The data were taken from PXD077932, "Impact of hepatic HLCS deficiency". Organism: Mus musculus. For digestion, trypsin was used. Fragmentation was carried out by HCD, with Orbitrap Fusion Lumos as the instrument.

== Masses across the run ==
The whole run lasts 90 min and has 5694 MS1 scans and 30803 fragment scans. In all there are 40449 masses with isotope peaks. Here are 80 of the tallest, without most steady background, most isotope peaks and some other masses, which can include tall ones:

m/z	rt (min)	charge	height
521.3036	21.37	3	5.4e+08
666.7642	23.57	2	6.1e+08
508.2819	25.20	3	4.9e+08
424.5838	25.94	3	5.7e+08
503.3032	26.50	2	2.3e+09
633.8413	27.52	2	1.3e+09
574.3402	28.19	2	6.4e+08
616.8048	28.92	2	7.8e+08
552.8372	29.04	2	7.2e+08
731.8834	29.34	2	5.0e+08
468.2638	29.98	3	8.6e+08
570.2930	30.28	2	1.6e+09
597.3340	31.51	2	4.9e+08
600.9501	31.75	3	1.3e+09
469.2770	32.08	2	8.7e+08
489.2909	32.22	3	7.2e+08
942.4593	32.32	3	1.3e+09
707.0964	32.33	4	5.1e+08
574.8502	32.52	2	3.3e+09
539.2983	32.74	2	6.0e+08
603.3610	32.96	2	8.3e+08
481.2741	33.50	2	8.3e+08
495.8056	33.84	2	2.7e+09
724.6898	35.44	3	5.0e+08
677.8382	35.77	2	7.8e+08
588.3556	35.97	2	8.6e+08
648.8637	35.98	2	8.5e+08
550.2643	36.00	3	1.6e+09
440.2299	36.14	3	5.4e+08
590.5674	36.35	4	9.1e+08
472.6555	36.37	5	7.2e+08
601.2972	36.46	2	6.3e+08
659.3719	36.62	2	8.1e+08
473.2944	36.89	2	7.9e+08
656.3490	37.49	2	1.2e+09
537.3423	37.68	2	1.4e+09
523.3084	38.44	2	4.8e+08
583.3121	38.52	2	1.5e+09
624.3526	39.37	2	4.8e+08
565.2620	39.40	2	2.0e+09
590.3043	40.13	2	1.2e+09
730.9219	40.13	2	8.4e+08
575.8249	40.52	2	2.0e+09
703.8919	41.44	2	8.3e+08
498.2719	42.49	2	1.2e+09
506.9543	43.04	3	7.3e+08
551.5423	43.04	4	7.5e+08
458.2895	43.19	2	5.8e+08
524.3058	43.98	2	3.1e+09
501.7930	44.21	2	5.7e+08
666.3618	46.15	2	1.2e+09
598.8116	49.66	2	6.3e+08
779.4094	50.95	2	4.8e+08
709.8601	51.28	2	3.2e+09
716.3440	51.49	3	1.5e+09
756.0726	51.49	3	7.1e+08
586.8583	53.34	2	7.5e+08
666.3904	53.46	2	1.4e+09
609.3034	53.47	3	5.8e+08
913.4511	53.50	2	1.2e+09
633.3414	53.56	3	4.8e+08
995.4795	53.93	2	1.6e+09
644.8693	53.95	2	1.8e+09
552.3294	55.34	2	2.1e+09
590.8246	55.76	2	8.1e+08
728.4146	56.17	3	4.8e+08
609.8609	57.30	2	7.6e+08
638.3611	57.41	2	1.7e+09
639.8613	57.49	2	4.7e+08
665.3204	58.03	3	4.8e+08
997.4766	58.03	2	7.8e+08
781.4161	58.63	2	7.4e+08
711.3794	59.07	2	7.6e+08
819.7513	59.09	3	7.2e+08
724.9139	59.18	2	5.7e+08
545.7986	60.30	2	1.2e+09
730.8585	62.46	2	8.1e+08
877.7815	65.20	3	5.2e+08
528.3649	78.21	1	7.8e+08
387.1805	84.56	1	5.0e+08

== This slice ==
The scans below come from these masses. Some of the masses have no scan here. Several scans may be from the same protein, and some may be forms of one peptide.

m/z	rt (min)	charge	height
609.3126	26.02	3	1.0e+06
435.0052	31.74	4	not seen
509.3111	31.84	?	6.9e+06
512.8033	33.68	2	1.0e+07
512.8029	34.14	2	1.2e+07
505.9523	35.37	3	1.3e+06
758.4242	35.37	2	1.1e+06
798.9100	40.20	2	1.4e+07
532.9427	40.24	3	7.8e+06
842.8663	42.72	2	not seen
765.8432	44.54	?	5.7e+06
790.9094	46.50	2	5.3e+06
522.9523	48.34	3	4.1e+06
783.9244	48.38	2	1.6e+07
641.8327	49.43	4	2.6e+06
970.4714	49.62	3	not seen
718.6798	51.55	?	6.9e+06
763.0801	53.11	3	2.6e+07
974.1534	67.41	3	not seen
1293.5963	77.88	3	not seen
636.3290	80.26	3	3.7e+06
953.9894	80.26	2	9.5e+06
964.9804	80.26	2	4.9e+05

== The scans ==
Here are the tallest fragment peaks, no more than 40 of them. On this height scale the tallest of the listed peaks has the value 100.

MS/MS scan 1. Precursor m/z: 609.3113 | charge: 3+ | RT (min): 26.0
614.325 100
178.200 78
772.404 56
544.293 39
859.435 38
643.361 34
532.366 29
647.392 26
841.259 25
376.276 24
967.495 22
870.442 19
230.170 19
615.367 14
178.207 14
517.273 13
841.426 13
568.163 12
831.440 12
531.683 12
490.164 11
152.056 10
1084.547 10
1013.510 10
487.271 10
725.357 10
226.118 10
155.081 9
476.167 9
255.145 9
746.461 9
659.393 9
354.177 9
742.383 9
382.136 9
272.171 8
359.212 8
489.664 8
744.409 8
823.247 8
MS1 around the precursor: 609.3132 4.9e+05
Candidate peptides:
  [+229.1629]-EQGVESPGAQPASSPR	99%
Interpreted peaks: {"y2": 272.171, "y5": 517.273, "y6": 614.325, "y7": 742.383, "y9": 870.442, "y10": 967.495, "b1": 359.212, "b2": 487.271, "b3": 544.293, "b4": 643.361, "b5": 772.404, "b6": 859.435, "b8": 1013.510, "b9": 1084.547, "y2-NH3": 255.145, "y7-NH3": 725.357, "b6-H2O": 841.426, "a4": 615.367, "a5": 744.409, "a6": 831.440, "internal PG": 155.081, "internal QP": 226.118, "internal PGAQ": 354.177, "cleaved tag": 230.170}

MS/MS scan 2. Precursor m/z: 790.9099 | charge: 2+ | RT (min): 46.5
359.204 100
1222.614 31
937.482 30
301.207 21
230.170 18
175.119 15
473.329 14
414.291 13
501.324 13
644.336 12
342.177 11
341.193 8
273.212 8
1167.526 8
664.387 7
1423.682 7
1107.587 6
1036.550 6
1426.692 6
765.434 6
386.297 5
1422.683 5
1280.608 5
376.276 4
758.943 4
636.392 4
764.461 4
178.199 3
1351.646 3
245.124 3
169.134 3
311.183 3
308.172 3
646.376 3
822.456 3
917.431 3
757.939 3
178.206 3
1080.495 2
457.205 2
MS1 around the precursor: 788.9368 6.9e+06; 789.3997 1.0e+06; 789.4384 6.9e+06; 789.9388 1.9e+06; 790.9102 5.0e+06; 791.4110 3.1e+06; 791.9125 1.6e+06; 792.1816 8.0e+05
Candidate peptides:
  [+229.1629]-AISYTGDVADPSR	99%
Interpreted peaks: {"y1": 175.119, "y3": 359.204, "y6": 644.336, "y9": 917.431, "y10": 1080.495, "y11": 1167.526, "y12": 1280.608, "b1": 301.207, "b2": 414.291, "b3": 501.324, "b4": 664.387, "b5": 765.434, "b6": 822.456, "b7": 937.482, "b8": 1036.550, "b9": 1107.587, "b10": 1222.614, "y2-NH3": 245.124, "y3-H2O": 341.193, "y3-NH3": 342.177, "y4-NH3": 457.205, "b4-H2O": 646.376, "a1": 273.212, "a2": 386.297, "a3": 473.329, "a4": 636.392, "cleaved tag": 230.170}

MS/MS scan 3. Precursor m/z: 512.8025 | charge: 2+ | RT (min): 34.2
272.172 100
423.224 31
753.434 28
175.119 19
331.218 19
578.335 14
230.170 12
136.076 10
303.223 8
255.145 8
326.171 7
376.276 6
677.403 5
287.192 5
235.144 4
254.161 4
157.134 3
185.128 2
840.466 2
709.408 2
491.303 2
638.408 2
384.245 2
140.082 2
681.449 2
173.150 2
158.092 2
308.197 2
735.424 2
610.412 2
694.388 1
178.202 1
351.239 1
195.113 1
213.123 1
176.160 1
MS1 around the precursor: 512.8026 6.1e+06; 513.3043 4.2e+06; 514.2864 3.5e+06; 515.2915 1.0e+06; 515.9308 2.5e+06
Candidate peptides:
  [+229.1629]-TPPLDPR	95%
Interpreted peaks: {"y1": 175.119, "y2": 272.172, "y6": 694.388, "b1": 331.218, "b4": 638.408, "b5": 753.434, "y1-NH3": 158.092, "y2-H2O": 254.161, "y2-NH3": 255.145, "b5-H2O": 735.424, "a1": 303.223, "a4": 610.412, "internal PP": 195.113, "internal PPL": 308.197, "internal PLD": 326.171, "internal PPLD": 423.224, "cleaved tag": 230.170}

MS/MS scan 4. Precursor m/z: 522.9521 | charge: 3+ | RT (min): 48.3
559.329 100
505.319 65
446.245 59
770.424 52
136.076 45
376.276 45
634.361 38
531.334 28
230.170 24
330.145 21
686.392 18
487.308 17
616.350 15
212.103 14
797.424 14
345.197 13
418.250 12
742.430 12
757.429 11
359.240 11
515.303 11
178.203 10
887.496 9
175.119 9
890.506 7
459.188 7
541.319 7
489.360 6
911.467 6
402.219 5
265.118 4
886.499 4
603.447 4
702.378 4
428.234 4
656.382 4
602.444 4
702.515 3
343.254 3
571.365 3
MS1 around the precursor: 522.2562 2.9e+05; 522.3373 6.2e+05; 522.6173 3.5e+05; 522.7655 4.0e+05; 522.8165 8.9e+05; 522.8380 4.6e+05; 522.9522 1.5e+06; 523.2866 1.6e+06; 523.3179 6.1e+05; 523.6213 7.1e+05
Candidate peptides:
  [+229.1629]-DTLPNYEEK[+229.1629]	99%
Interpreted peaks: {"y1": 376.276, "y2": 505.319, "y3": 634.361, "y4": 797.424, "y5": 911.467, "b1": 345.197, "b2": 446.245, "b3": 559.329, "b4": 656.382, "b5": 770.424, "y2-H2O": 487.308, "y3-H2O": 616.350, "b2-H2O": 428.234, "b3-H2O": 541.319, "a2": 418.250, "a3": 531.334, "a5": 742.430, "internal PN": 212.103, "imm(Y)": 136.076, "cleaved tag": 230.170}

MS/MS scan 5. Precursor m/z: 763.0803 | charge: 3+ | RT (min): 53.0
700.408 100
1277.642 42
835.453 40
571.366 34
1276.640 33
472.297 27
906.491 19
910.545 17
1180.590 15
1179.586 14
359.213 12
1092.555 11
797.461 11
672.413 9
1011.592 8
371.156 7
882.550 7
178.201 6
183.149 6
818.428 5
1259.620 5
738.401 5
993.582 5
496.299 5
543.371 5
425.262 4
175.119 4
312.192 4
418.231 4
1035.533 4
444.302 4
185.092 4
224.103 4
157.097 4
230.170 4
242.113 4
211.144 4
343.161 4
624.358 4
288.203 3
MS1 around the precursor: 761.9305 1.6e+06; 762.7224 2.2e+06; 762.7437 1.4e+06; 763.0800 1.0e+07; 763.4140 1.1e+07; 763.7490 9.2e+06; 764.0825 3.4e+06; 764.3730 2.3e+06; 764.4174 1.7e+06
Candidate peptides:
  [+229.1629]-ELVEPLTPSGEAPNQAHLR	99%
Interpreted peaks: {"y1": 175.119, "y2": 288.203, "y3": 425.262, "y4": 496.299, "y5": 624.358, "y6": 738.401, "y7": 835.453, "y7++": 418.231, "y8": 906.491, "y9": 1035.533, "y10": 1092.555, "y11": 1179.586, "y12": 1276.640, "b1": 359.213, "b2": 472.297, "b3": 571.366, "b4": 700.408, "b5": 797.461, "b6": 910.545, "b7": 1011.592, "y7-NH3": 818.428, "y12-NH3": 1259.620, "b7-H2O": 993.582, "a2": 444.302, "a3": 543.371, "a4": 672.413, "a6": 882.550, "internal PS-CO": 157.097, "internal PL-CO": 183.149, "internal PS": 185.092, "internal PL": 211.144, "internal PSG-H2O": 224.103, "internal PSG": 242.113, "internal PLT": 312.192, "internal TPSG": 343.161, "internal PSGE": 371.156, "cleaved tag": 230.170, "y11 iso1": 1180.590, "y12 iso1": 1277.642}

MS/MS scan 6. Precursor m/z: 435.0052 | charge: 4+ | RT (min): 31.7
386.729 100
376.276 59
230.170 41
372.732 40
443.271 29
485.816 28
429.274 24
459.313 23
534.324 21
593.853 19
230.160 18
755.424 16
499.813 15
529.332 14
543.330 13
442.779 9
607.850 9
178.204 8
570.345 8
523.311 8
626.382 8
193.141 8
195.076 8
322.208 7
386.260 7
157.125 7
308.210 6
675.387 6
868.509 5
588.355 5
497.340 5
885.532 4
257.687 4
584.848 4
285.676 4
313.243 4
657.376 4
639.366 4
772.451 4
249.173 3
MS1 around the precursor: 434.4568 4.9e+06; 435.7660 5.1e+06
Candidate peptides:
  [+229.1629]-KREEILSEM[+15.9949]K[+229.1629]	95%
Interpreted peaks: {"y1": 376.276, "y2": 523.311, "b2++": 257.687, "b3++": 322.208, "b4": 772.451, "b4++": 386.729, "b5": 885.532, "b5++": 443.271, "b6++": 499.813, "b7++": 543.330, "b8++": 607.850, "y2-CH4SO": 459.313, "y3-CH4SO": 588.355, "y4-CH4SO": 675.387, "b2-NH3": 497.340, "b2-NH3++": 249.173, "b3-NH3": 626.382, "b4-NH3": 755.424, "b5-NH3": 868.509, "b7-H2O++": 534.324, "cleaved tag": 230.170}

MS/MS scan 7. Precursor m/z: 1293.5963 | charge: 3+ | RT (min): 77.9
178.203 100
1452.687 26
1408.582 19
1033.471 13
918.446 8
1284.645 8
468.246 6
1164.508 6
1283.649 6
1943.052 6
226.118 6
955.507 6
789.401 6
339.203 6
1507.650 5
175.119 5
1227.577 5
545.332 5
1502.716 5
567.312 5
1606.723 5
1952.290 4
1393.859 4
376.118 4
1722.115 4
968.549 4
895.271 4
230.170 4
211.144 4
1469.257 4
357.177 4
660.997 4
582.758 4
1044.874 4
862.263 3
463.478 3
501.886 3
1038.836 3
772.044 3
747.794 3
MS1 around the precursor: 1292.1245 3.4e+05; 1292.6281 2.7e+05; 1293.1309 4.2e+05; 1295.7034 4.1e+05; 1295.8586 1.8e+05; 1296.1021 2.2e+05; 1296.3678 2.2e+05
Candidate peptides:
  [+229.1629]-ALMDEEDMEDVVDADEYLIPQQGFFNSPSTSR as its M+1 isotope	90%
Interpreted peaks: {"y1": 175.119, "y11": 1227.577, "y13": 1452.687, "b3": 545.332, "b5": 789.401, "b6": 918.446, "b7": 1033.471, "b8": 1164.508, "b10": 1408.582, "b11": 1507.650, "b12": 1606.723, "internal IPQ": 339.203, "internal MDE": 376.118, "cleaved tag": 230.170}

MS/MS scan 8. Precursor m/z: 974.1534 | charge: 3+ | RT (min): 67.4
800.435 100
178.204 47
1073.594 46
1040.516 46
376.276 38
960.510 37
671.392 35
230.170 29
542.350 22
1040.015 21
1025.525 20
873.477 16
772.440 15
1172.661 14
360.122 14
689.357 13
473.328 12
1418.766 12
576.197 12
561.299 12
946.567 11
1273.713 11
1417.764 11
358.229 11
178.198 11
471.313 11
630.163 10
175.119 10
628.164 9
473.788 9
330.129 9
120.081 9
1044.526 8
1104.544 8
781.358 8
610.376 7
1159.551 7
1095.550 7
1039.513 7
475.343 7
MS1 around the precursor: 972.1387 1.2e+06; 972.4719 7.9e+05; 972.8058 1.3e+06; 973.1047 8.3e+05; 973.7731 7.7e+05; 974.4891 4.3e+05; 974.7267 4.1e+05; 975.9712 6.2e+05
Candidate peptides:
  [+229.1629]-QLAEEPM[+15.9949]DTDQGSTVLSAIQSEVAR	99%
Interpreted peaks: {"y1": 175.119, "y5": 561.299, "y6": 689.357, "y8": 873.477, "y9": 960.510, "y10": 1073.594, "y11": 1172.661, "y12": 1273.713, "y14": 1417.764, "b1": 358.229, "b2": 471.313, "b3": 542.350, "b4": 671.392, "b5": 800.435, "b7": 1044.526, "b8": 1159.551, "b8-CH4SO": 1095.550, "a5": 772.440, "internal AEE": 330.129, "internal PM[+15.9949]D": 360.122, "internal PM[+15.9949]DTD": 576.197, "cleaved tag": 230.170, "y14 iso1": 1418.766}

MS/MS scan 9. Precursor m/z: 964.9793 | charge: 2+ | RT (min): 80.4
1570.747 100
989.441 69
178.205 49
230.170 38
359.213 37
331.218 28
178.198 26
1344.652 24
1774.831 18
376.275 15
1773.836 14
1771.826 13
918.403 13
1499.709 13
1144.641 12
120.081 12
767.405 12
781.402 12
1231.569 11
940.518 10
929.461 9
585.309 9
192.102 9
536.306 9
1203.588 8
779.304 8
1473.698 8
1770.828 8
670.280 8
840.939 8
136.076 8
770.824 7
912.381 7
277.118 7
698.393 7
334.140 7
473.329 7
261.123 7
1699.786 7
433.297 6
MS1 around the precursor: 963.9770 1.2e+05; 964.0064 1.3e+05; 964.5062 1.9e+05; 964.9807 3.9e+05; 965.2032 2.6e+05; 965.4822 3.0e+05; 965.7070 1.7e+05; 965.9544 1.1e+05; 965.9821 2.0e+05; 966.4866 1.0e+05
Candidate peptides:
  [+229.1629]-EPELLEPIPYEFMA plus a sodium ion in place of a proton (+21.982 Da), site not determined	40%
Interpreted peaks: {"y6": 779.304, "y8": 989.441, "y10": 1231.569, "y11": 1344.652, "y12": 1473.698, "y13": 1570.747, "b1": 359.213, "b3": 585.309, "b4": 698.393, "b6": 940.518, "a1": 331.218, "internal PY": 261.123, "imm(F)": 120.081, "imm(Y)": 136.076, "cleaved tag": 230.170}

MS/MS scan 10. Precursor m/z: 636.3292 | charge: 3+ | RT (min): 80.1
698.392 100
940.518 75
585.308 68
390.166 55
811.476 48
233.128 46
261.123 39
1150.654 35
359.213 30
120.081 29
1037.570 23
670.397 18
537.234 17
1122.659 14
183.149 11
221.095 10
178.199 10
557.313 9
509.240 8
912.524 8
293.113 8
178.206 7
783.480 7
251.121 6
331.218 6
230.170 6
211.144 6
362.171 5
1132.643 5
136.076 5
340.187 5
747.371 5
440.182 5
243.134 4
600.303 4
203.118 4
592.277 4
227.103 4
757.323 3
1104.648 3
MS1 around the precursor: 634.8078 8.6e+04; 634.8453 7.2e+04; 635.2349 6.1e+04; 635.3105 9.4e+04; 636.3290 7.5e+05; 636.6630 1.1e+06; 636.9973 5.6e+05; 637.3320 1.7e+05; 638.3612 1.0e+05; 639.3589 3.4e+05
Candidate peptides:
  [+229.1629]-EPELLEPIPYEFMA	99%
Interpreted peaks: {"y2": 221.095, "y6": 757.323, "b1": 359.213, "b3": 585.308, "b4": 698.392, "b5": 811.476, "b6": 940.518, "b7": 1037.570, "b8": 1150.654, "b8-H2O": 1132.643, "a1": 331.218, "a3": 557.313, "a4": 670.397, "a5": 783.480, "a6": 912.524, "a8": 1122.659, "internal PI-CO": 183.149, "internal PI": 211.144, "internal PE": 227.103, "internal PY-CO": 233.128, "internal EL": 243.134, "internal PY": 261.123, "internal YE": 293.113, "internal PEL": 340.187, "internal PYE": 390.166, "internal YEF": 440.182, "internal PYEF": 537.234, "internal PIPYE": 600.303, "internal PIPYEF": 747.371, "imm(F)": 120.081, "imm(Y)": 136.076, "cleaved tag": 230.170}

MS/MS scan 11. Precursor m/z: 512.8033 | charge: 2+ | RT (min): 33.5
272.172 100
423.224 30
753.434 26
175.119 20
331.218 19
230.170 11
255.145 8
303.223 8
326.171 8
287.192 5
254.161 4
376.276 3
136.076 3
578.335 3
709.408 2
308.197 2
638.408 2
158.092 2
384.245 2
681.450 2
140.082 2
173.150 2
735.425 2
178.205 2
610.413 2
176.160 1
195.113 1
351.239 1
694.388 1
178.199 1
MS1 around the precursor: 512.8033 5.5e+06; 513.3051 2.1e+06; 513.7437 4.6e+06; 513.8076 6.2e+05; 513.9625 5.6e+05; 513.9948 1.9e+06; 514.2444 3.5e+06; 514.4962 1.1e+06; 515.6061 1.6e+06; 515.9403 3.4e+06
Same precursor as scan 3. The peaks in common include that scan's b1, b4, b5, y1, y2 and y6.
Candidate peptides:
  [+229.1629]-TPPLDPR	95%
Interpreted peaks: {"y1": 175.119, "y2": 272.172, "y6": 694.388, "b1": 331.218, "b4": 638.408, "b5": 753.434, "y1-NH3": 158.092, "y2-H2O": 254.161, "y2-NH3": 255.145, "b5-H2O": 735.425, "a1": 303.223, "a4": 610.413, "internal PP": 195.113, "internal PPL": 308.197, "internal PLD": 326.171, "internal PPLD": 423.224, "cleaved tag": 230.170}

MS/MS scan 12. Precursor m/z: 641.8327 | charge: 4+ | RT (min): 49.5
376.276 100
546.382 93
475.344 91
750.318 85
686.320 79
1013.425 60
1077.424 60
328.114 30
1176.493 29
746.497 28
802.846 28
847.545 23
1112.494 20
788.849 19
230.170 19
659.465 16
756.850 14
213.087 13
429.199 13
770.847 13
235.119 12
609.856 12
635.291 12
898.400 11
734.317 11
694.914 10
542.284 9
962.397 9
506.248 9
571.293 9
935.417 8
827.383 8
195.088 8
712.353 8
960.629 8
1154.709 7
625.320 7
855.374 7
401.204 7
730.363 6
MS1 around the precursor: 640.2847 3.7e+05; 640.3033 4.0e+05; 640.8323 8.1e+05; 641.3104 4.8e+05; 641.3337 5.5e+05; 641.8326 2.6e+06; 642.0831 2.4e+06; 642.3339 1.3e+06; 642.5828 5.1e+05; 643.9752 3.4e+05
Candidate peptides:
  [+229.1629]-M[+15.9949]EEDPDDVPHGHITSLAVK[+229.1629]	99%
Interpreted peaks: {"y1": 376.276, "y2": 475.344, "y3": 546.382, "y4": 659.465, "y5": 746.497, "y6": 847.545, "y7": 960.629, "y9": 1154.709, "y11++": 694.914, "b2": 506.248, "b3": 635.291, "b4": 750.318, "b6": 962.397, "b7": 1077.424, "b8": 1176.493, "b11++": 734.317, "b12++": 802.846, "b3-CH4SO": 571.293, "b4-CH4SO": 686.320, "b6-CH4SO": 898.400, "b7-CH4SO": 1013.425, "b8-CH4SO": 1112.494, "internal HG": 195.088, "internal DP": 213.087, "internal PH": 235.119, "internal DPD": 328.114, "internal PHGH": 429.199, "internal PHGHI": 542.284, "cleaved tag": 230.170}

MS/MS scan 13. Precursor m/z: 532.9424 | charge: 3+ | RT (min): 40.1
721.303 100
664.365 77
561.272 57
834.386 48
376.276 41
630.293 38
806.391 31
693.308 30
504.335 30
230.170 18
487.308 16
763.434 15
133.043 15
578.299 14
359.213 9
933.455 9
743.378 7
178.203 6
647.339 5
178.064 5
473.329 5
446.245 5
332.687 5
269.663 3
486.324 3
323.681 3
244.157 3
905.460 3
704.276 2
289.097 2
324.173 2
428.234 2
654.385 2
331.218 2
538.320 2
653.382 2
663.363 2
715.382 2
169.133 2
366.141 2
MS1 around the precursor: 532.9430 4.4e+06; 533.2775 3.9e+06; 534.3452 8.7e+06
Candidate peptides:
  [+229.1629]-ESDC[+57.0215]LVC[+57.0215]QK[+229.1629]	99%
Interpreted peaks: {"y1": 376.276, "y2": 504.335, "y3": 664.365, "y3++": 332.687, "y4": 763.434, "b1": 359.213, "b2": 446.245, "b3": 561.272, "b4": 721.303, "b5": 834.386, "b6": 933.455, "y2-H2O": 486.324, "y2-NH3": 487.308, "y2-NH3++": 244.157, "y3-NH3": 647.339, "y3-NH3++": 324.173, "b2-H2O": 428.234, "a1": 331.218, "a4": 693.308, "a5": 806.391, "a6": 905.460, "internal C[+57.0215]Q": 289.097, "imm(C(cam))": 133.043, "cleaved tag": 230.170}

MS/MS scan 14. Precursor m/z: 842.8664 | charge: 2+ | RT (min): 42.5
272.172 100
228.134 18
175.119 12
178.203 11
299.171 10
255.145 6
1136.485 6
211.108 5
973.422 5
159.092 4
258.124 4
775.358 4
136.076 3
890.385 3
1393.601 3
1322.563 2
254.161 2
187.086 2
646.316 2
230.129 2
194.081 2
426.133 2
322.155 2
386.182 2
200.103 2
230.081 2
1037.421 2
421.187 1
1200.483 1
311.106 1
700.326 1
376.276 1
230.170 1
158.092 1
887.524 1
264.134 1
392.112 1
Candidate peptides:
  VQAWYM[+15.9949]DESTADPR	99%
Interpreted peaks: {"y1": 175.119, "y2": 272.172, "y6": 646.316, "y7": 775.358, "y8": 890.385, "y9": 1037.421, "y10": 1200.483, "b2": 228.134, "b3": 299.171, "y1-NH3": 158.092, "y2-H2O": 254.161, "y2-NH3": 255.145, "y9-CH4SO": 973.422, "y10-CH4SO": 1136.485, "y11-CH4SO": 1322.563, "y12-CH4SO": 1393.601, "b2-NH3": 211.108, "internal QA": 200.103, "internal AW-CO": 230.129, "internal AW": 258.124, "internal YM[+15.9949]": 311.106, "internal QAW": 386.182, "internal M[+15.9949]DE": 392.112, "internal AWY": 421.187, "internal YM[+15.9949]D": 426.133, "imm(Y)": 136.076, "imm(W)": 159.092}

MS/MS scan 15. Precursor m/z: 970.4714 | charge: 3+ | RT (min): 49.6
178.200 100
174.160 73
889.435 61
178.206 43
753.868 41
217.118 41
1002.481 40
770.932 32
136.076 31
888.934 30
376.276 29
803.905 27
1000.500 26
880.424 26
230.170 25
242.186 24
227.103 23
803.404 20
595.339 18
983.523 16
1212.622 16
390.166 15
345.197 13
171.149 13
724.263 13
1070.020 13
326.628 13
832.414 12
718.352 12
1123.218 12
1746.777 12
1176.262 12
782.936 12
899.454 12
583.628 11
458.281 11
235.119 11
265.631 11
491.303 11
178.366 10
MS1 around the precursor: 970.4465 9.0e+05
Candidate peptides:
  [+229.1629]-DLHYQNPHSNAVGNPEYLNTAQPT	90%
Interpreted peaks: {"y2": 217.118, "b1": 345.197, "b2": 458.281, "b3": 595.339, "b6": 1000.500, "b10++": 718.352, "b11++": 753.868, "b12++": 803.404, "b14++": 888.934, "y8-H2O": 889.435, "b14-NH3++": 880.424, "internal PEY": 390.166, "imm(Y)": 136.076, "cleaved tag": 230.170, "b12++ iso1": 803.905}

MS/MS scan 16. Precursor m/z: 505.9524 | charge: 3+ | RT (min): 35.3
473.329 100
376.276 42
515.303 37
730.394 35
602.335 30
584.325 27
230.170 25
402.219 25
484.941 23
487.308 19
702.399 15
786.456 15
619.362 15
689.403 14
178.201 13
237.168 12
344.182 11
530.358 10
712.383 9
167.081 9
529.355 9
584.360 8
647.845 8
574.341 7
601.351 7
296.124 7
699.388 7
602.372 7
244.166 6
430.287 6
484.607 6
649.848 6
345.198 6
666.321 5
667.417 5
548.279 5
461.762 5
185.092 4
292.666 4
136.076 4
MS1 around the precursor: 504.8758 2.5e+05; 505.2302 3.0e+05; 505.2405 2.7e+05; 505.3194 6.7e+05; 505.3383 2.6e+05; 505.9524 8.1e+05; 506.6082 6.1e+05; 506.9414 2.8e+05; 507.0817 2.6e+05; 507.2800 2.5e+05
Candidate peptides:
  [+229.1629]-DGLSQPSEPK[+229.1629]	99%
Interpreted peaks: {"y1": 376.276, "y2": 473.329, "y2++": 237.168, "y3": 602.372, "y4": 689.403, "y5": 786.456, "b1": 345.198, "b2": 402.219, "b3": 515.303, "b4": 602.335, "b5": 730.394, "y3-H2O": 584.360, "b4-H2O": 584.325, "b5-H2O": 712.383, "a3": 487.308, "a4": 574.341, "a5": 702.399, "internal PS-H2O": 167.081, "internal PS": 185.092, "cleaved tag": 230.170}

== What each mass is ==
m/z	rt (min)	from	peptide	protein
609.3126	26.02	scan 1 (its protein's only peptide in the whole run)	[+229.1629]-EQGVESPGAQPASSPR	Txlna (rests on one peptide)
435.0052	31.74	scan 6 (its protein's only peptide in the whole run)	[+229.1629]-KREEILSEM[+15.9949]K[+229.1629]	A1cf (rests on one peptide)
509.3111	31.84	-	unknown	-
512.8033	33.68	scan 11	[+229.1629]-TPPLDPR	Egfr
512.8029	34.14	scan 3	[+229.1629]-TPPLDPR	Egfr
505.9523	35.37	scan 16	[+229.1629]-DGLSQPSEPK[+229.1629]	Ddx21
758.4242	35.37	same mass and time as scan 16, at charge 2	[+229.1629]-DGLSQPSEPK[+229.1629]	Ddx21
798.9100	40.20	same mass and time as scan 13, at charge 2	[+229.1629]-ESDC[+57.0215]LVC[+57.0215]QK[+229.1629]	Egfr
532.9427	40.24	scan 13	[+229.1629]-ESDC[+57.0215]LVC[+57.0215]QK[+229.1629]	Egfr
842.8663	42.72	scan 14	VQAWYM[+15.9949]DESTADPR	Adi1
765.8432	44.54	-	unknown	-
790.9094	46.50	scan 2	[+229.1629]-AISYTGDVADPSR	Pc
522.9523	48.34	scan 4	[+229.1629]-DTLPNYEEK[+229.1629]	Adi1
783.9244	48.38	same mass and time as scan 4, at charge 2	[+229.1629]-DTLPNYEEK[+229.1629]	Adi1
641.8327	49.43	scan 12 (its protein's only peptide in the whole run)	[+229.1629]-M[+15.9949]EEDPDDVPHGHITSLAVK[+229.1629]	Naa10 (or a close relative) (rests on one peptide)
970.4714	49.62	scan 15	[+229.1629]-DLHYQNPHSNAVGNPEYLNTAQPT	Egfr
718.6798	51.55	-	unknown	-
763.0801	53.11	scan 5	[+229.1629]-ELVEPLTPSGEAPNQAHLR	Egfr
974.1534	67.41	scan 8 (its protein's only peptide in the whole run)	[+229.1629]-QLAEEPM[+15.9949]DTDQGSTVLSAIQSEVAR	Uchl5 (rests on one peptide)
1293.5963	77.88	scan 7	[+229.1629]-ALMDEEDMEDVVDADEYLIPQQGFFNSPSTSR as its M+1 isotope	Egfr
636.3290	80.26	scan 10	[+229.1629]-EPELLEPIPYEFMA	Rpl21
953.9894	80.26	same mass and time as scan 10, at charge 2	[+229.1629]-EPELLEPIPYEFMA	Rpl21
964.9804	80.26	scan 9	[+229.1629]-EPELLEPIPYEFMA plus a sodium ion in place of a proton (+21.982 Da), site not determined (only a guess)	Rpl21, if the peptide is right

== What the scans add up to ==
- Scans 3, 5, 7, 11, 13 and 15: 5 peptides of Epidermal growth factor receptor (Egfr, Q01279). These scans cover residues 245-253, 384-390, 689-707, 1002-1033 and 1122-1145 of its 1210 residues.
- Scans 4 and 14: 2 peptides of Acireductone dioxygenase (Adi1, Q99JT9). These scans cover residues 2-15 and 72-80 of its 179 residues.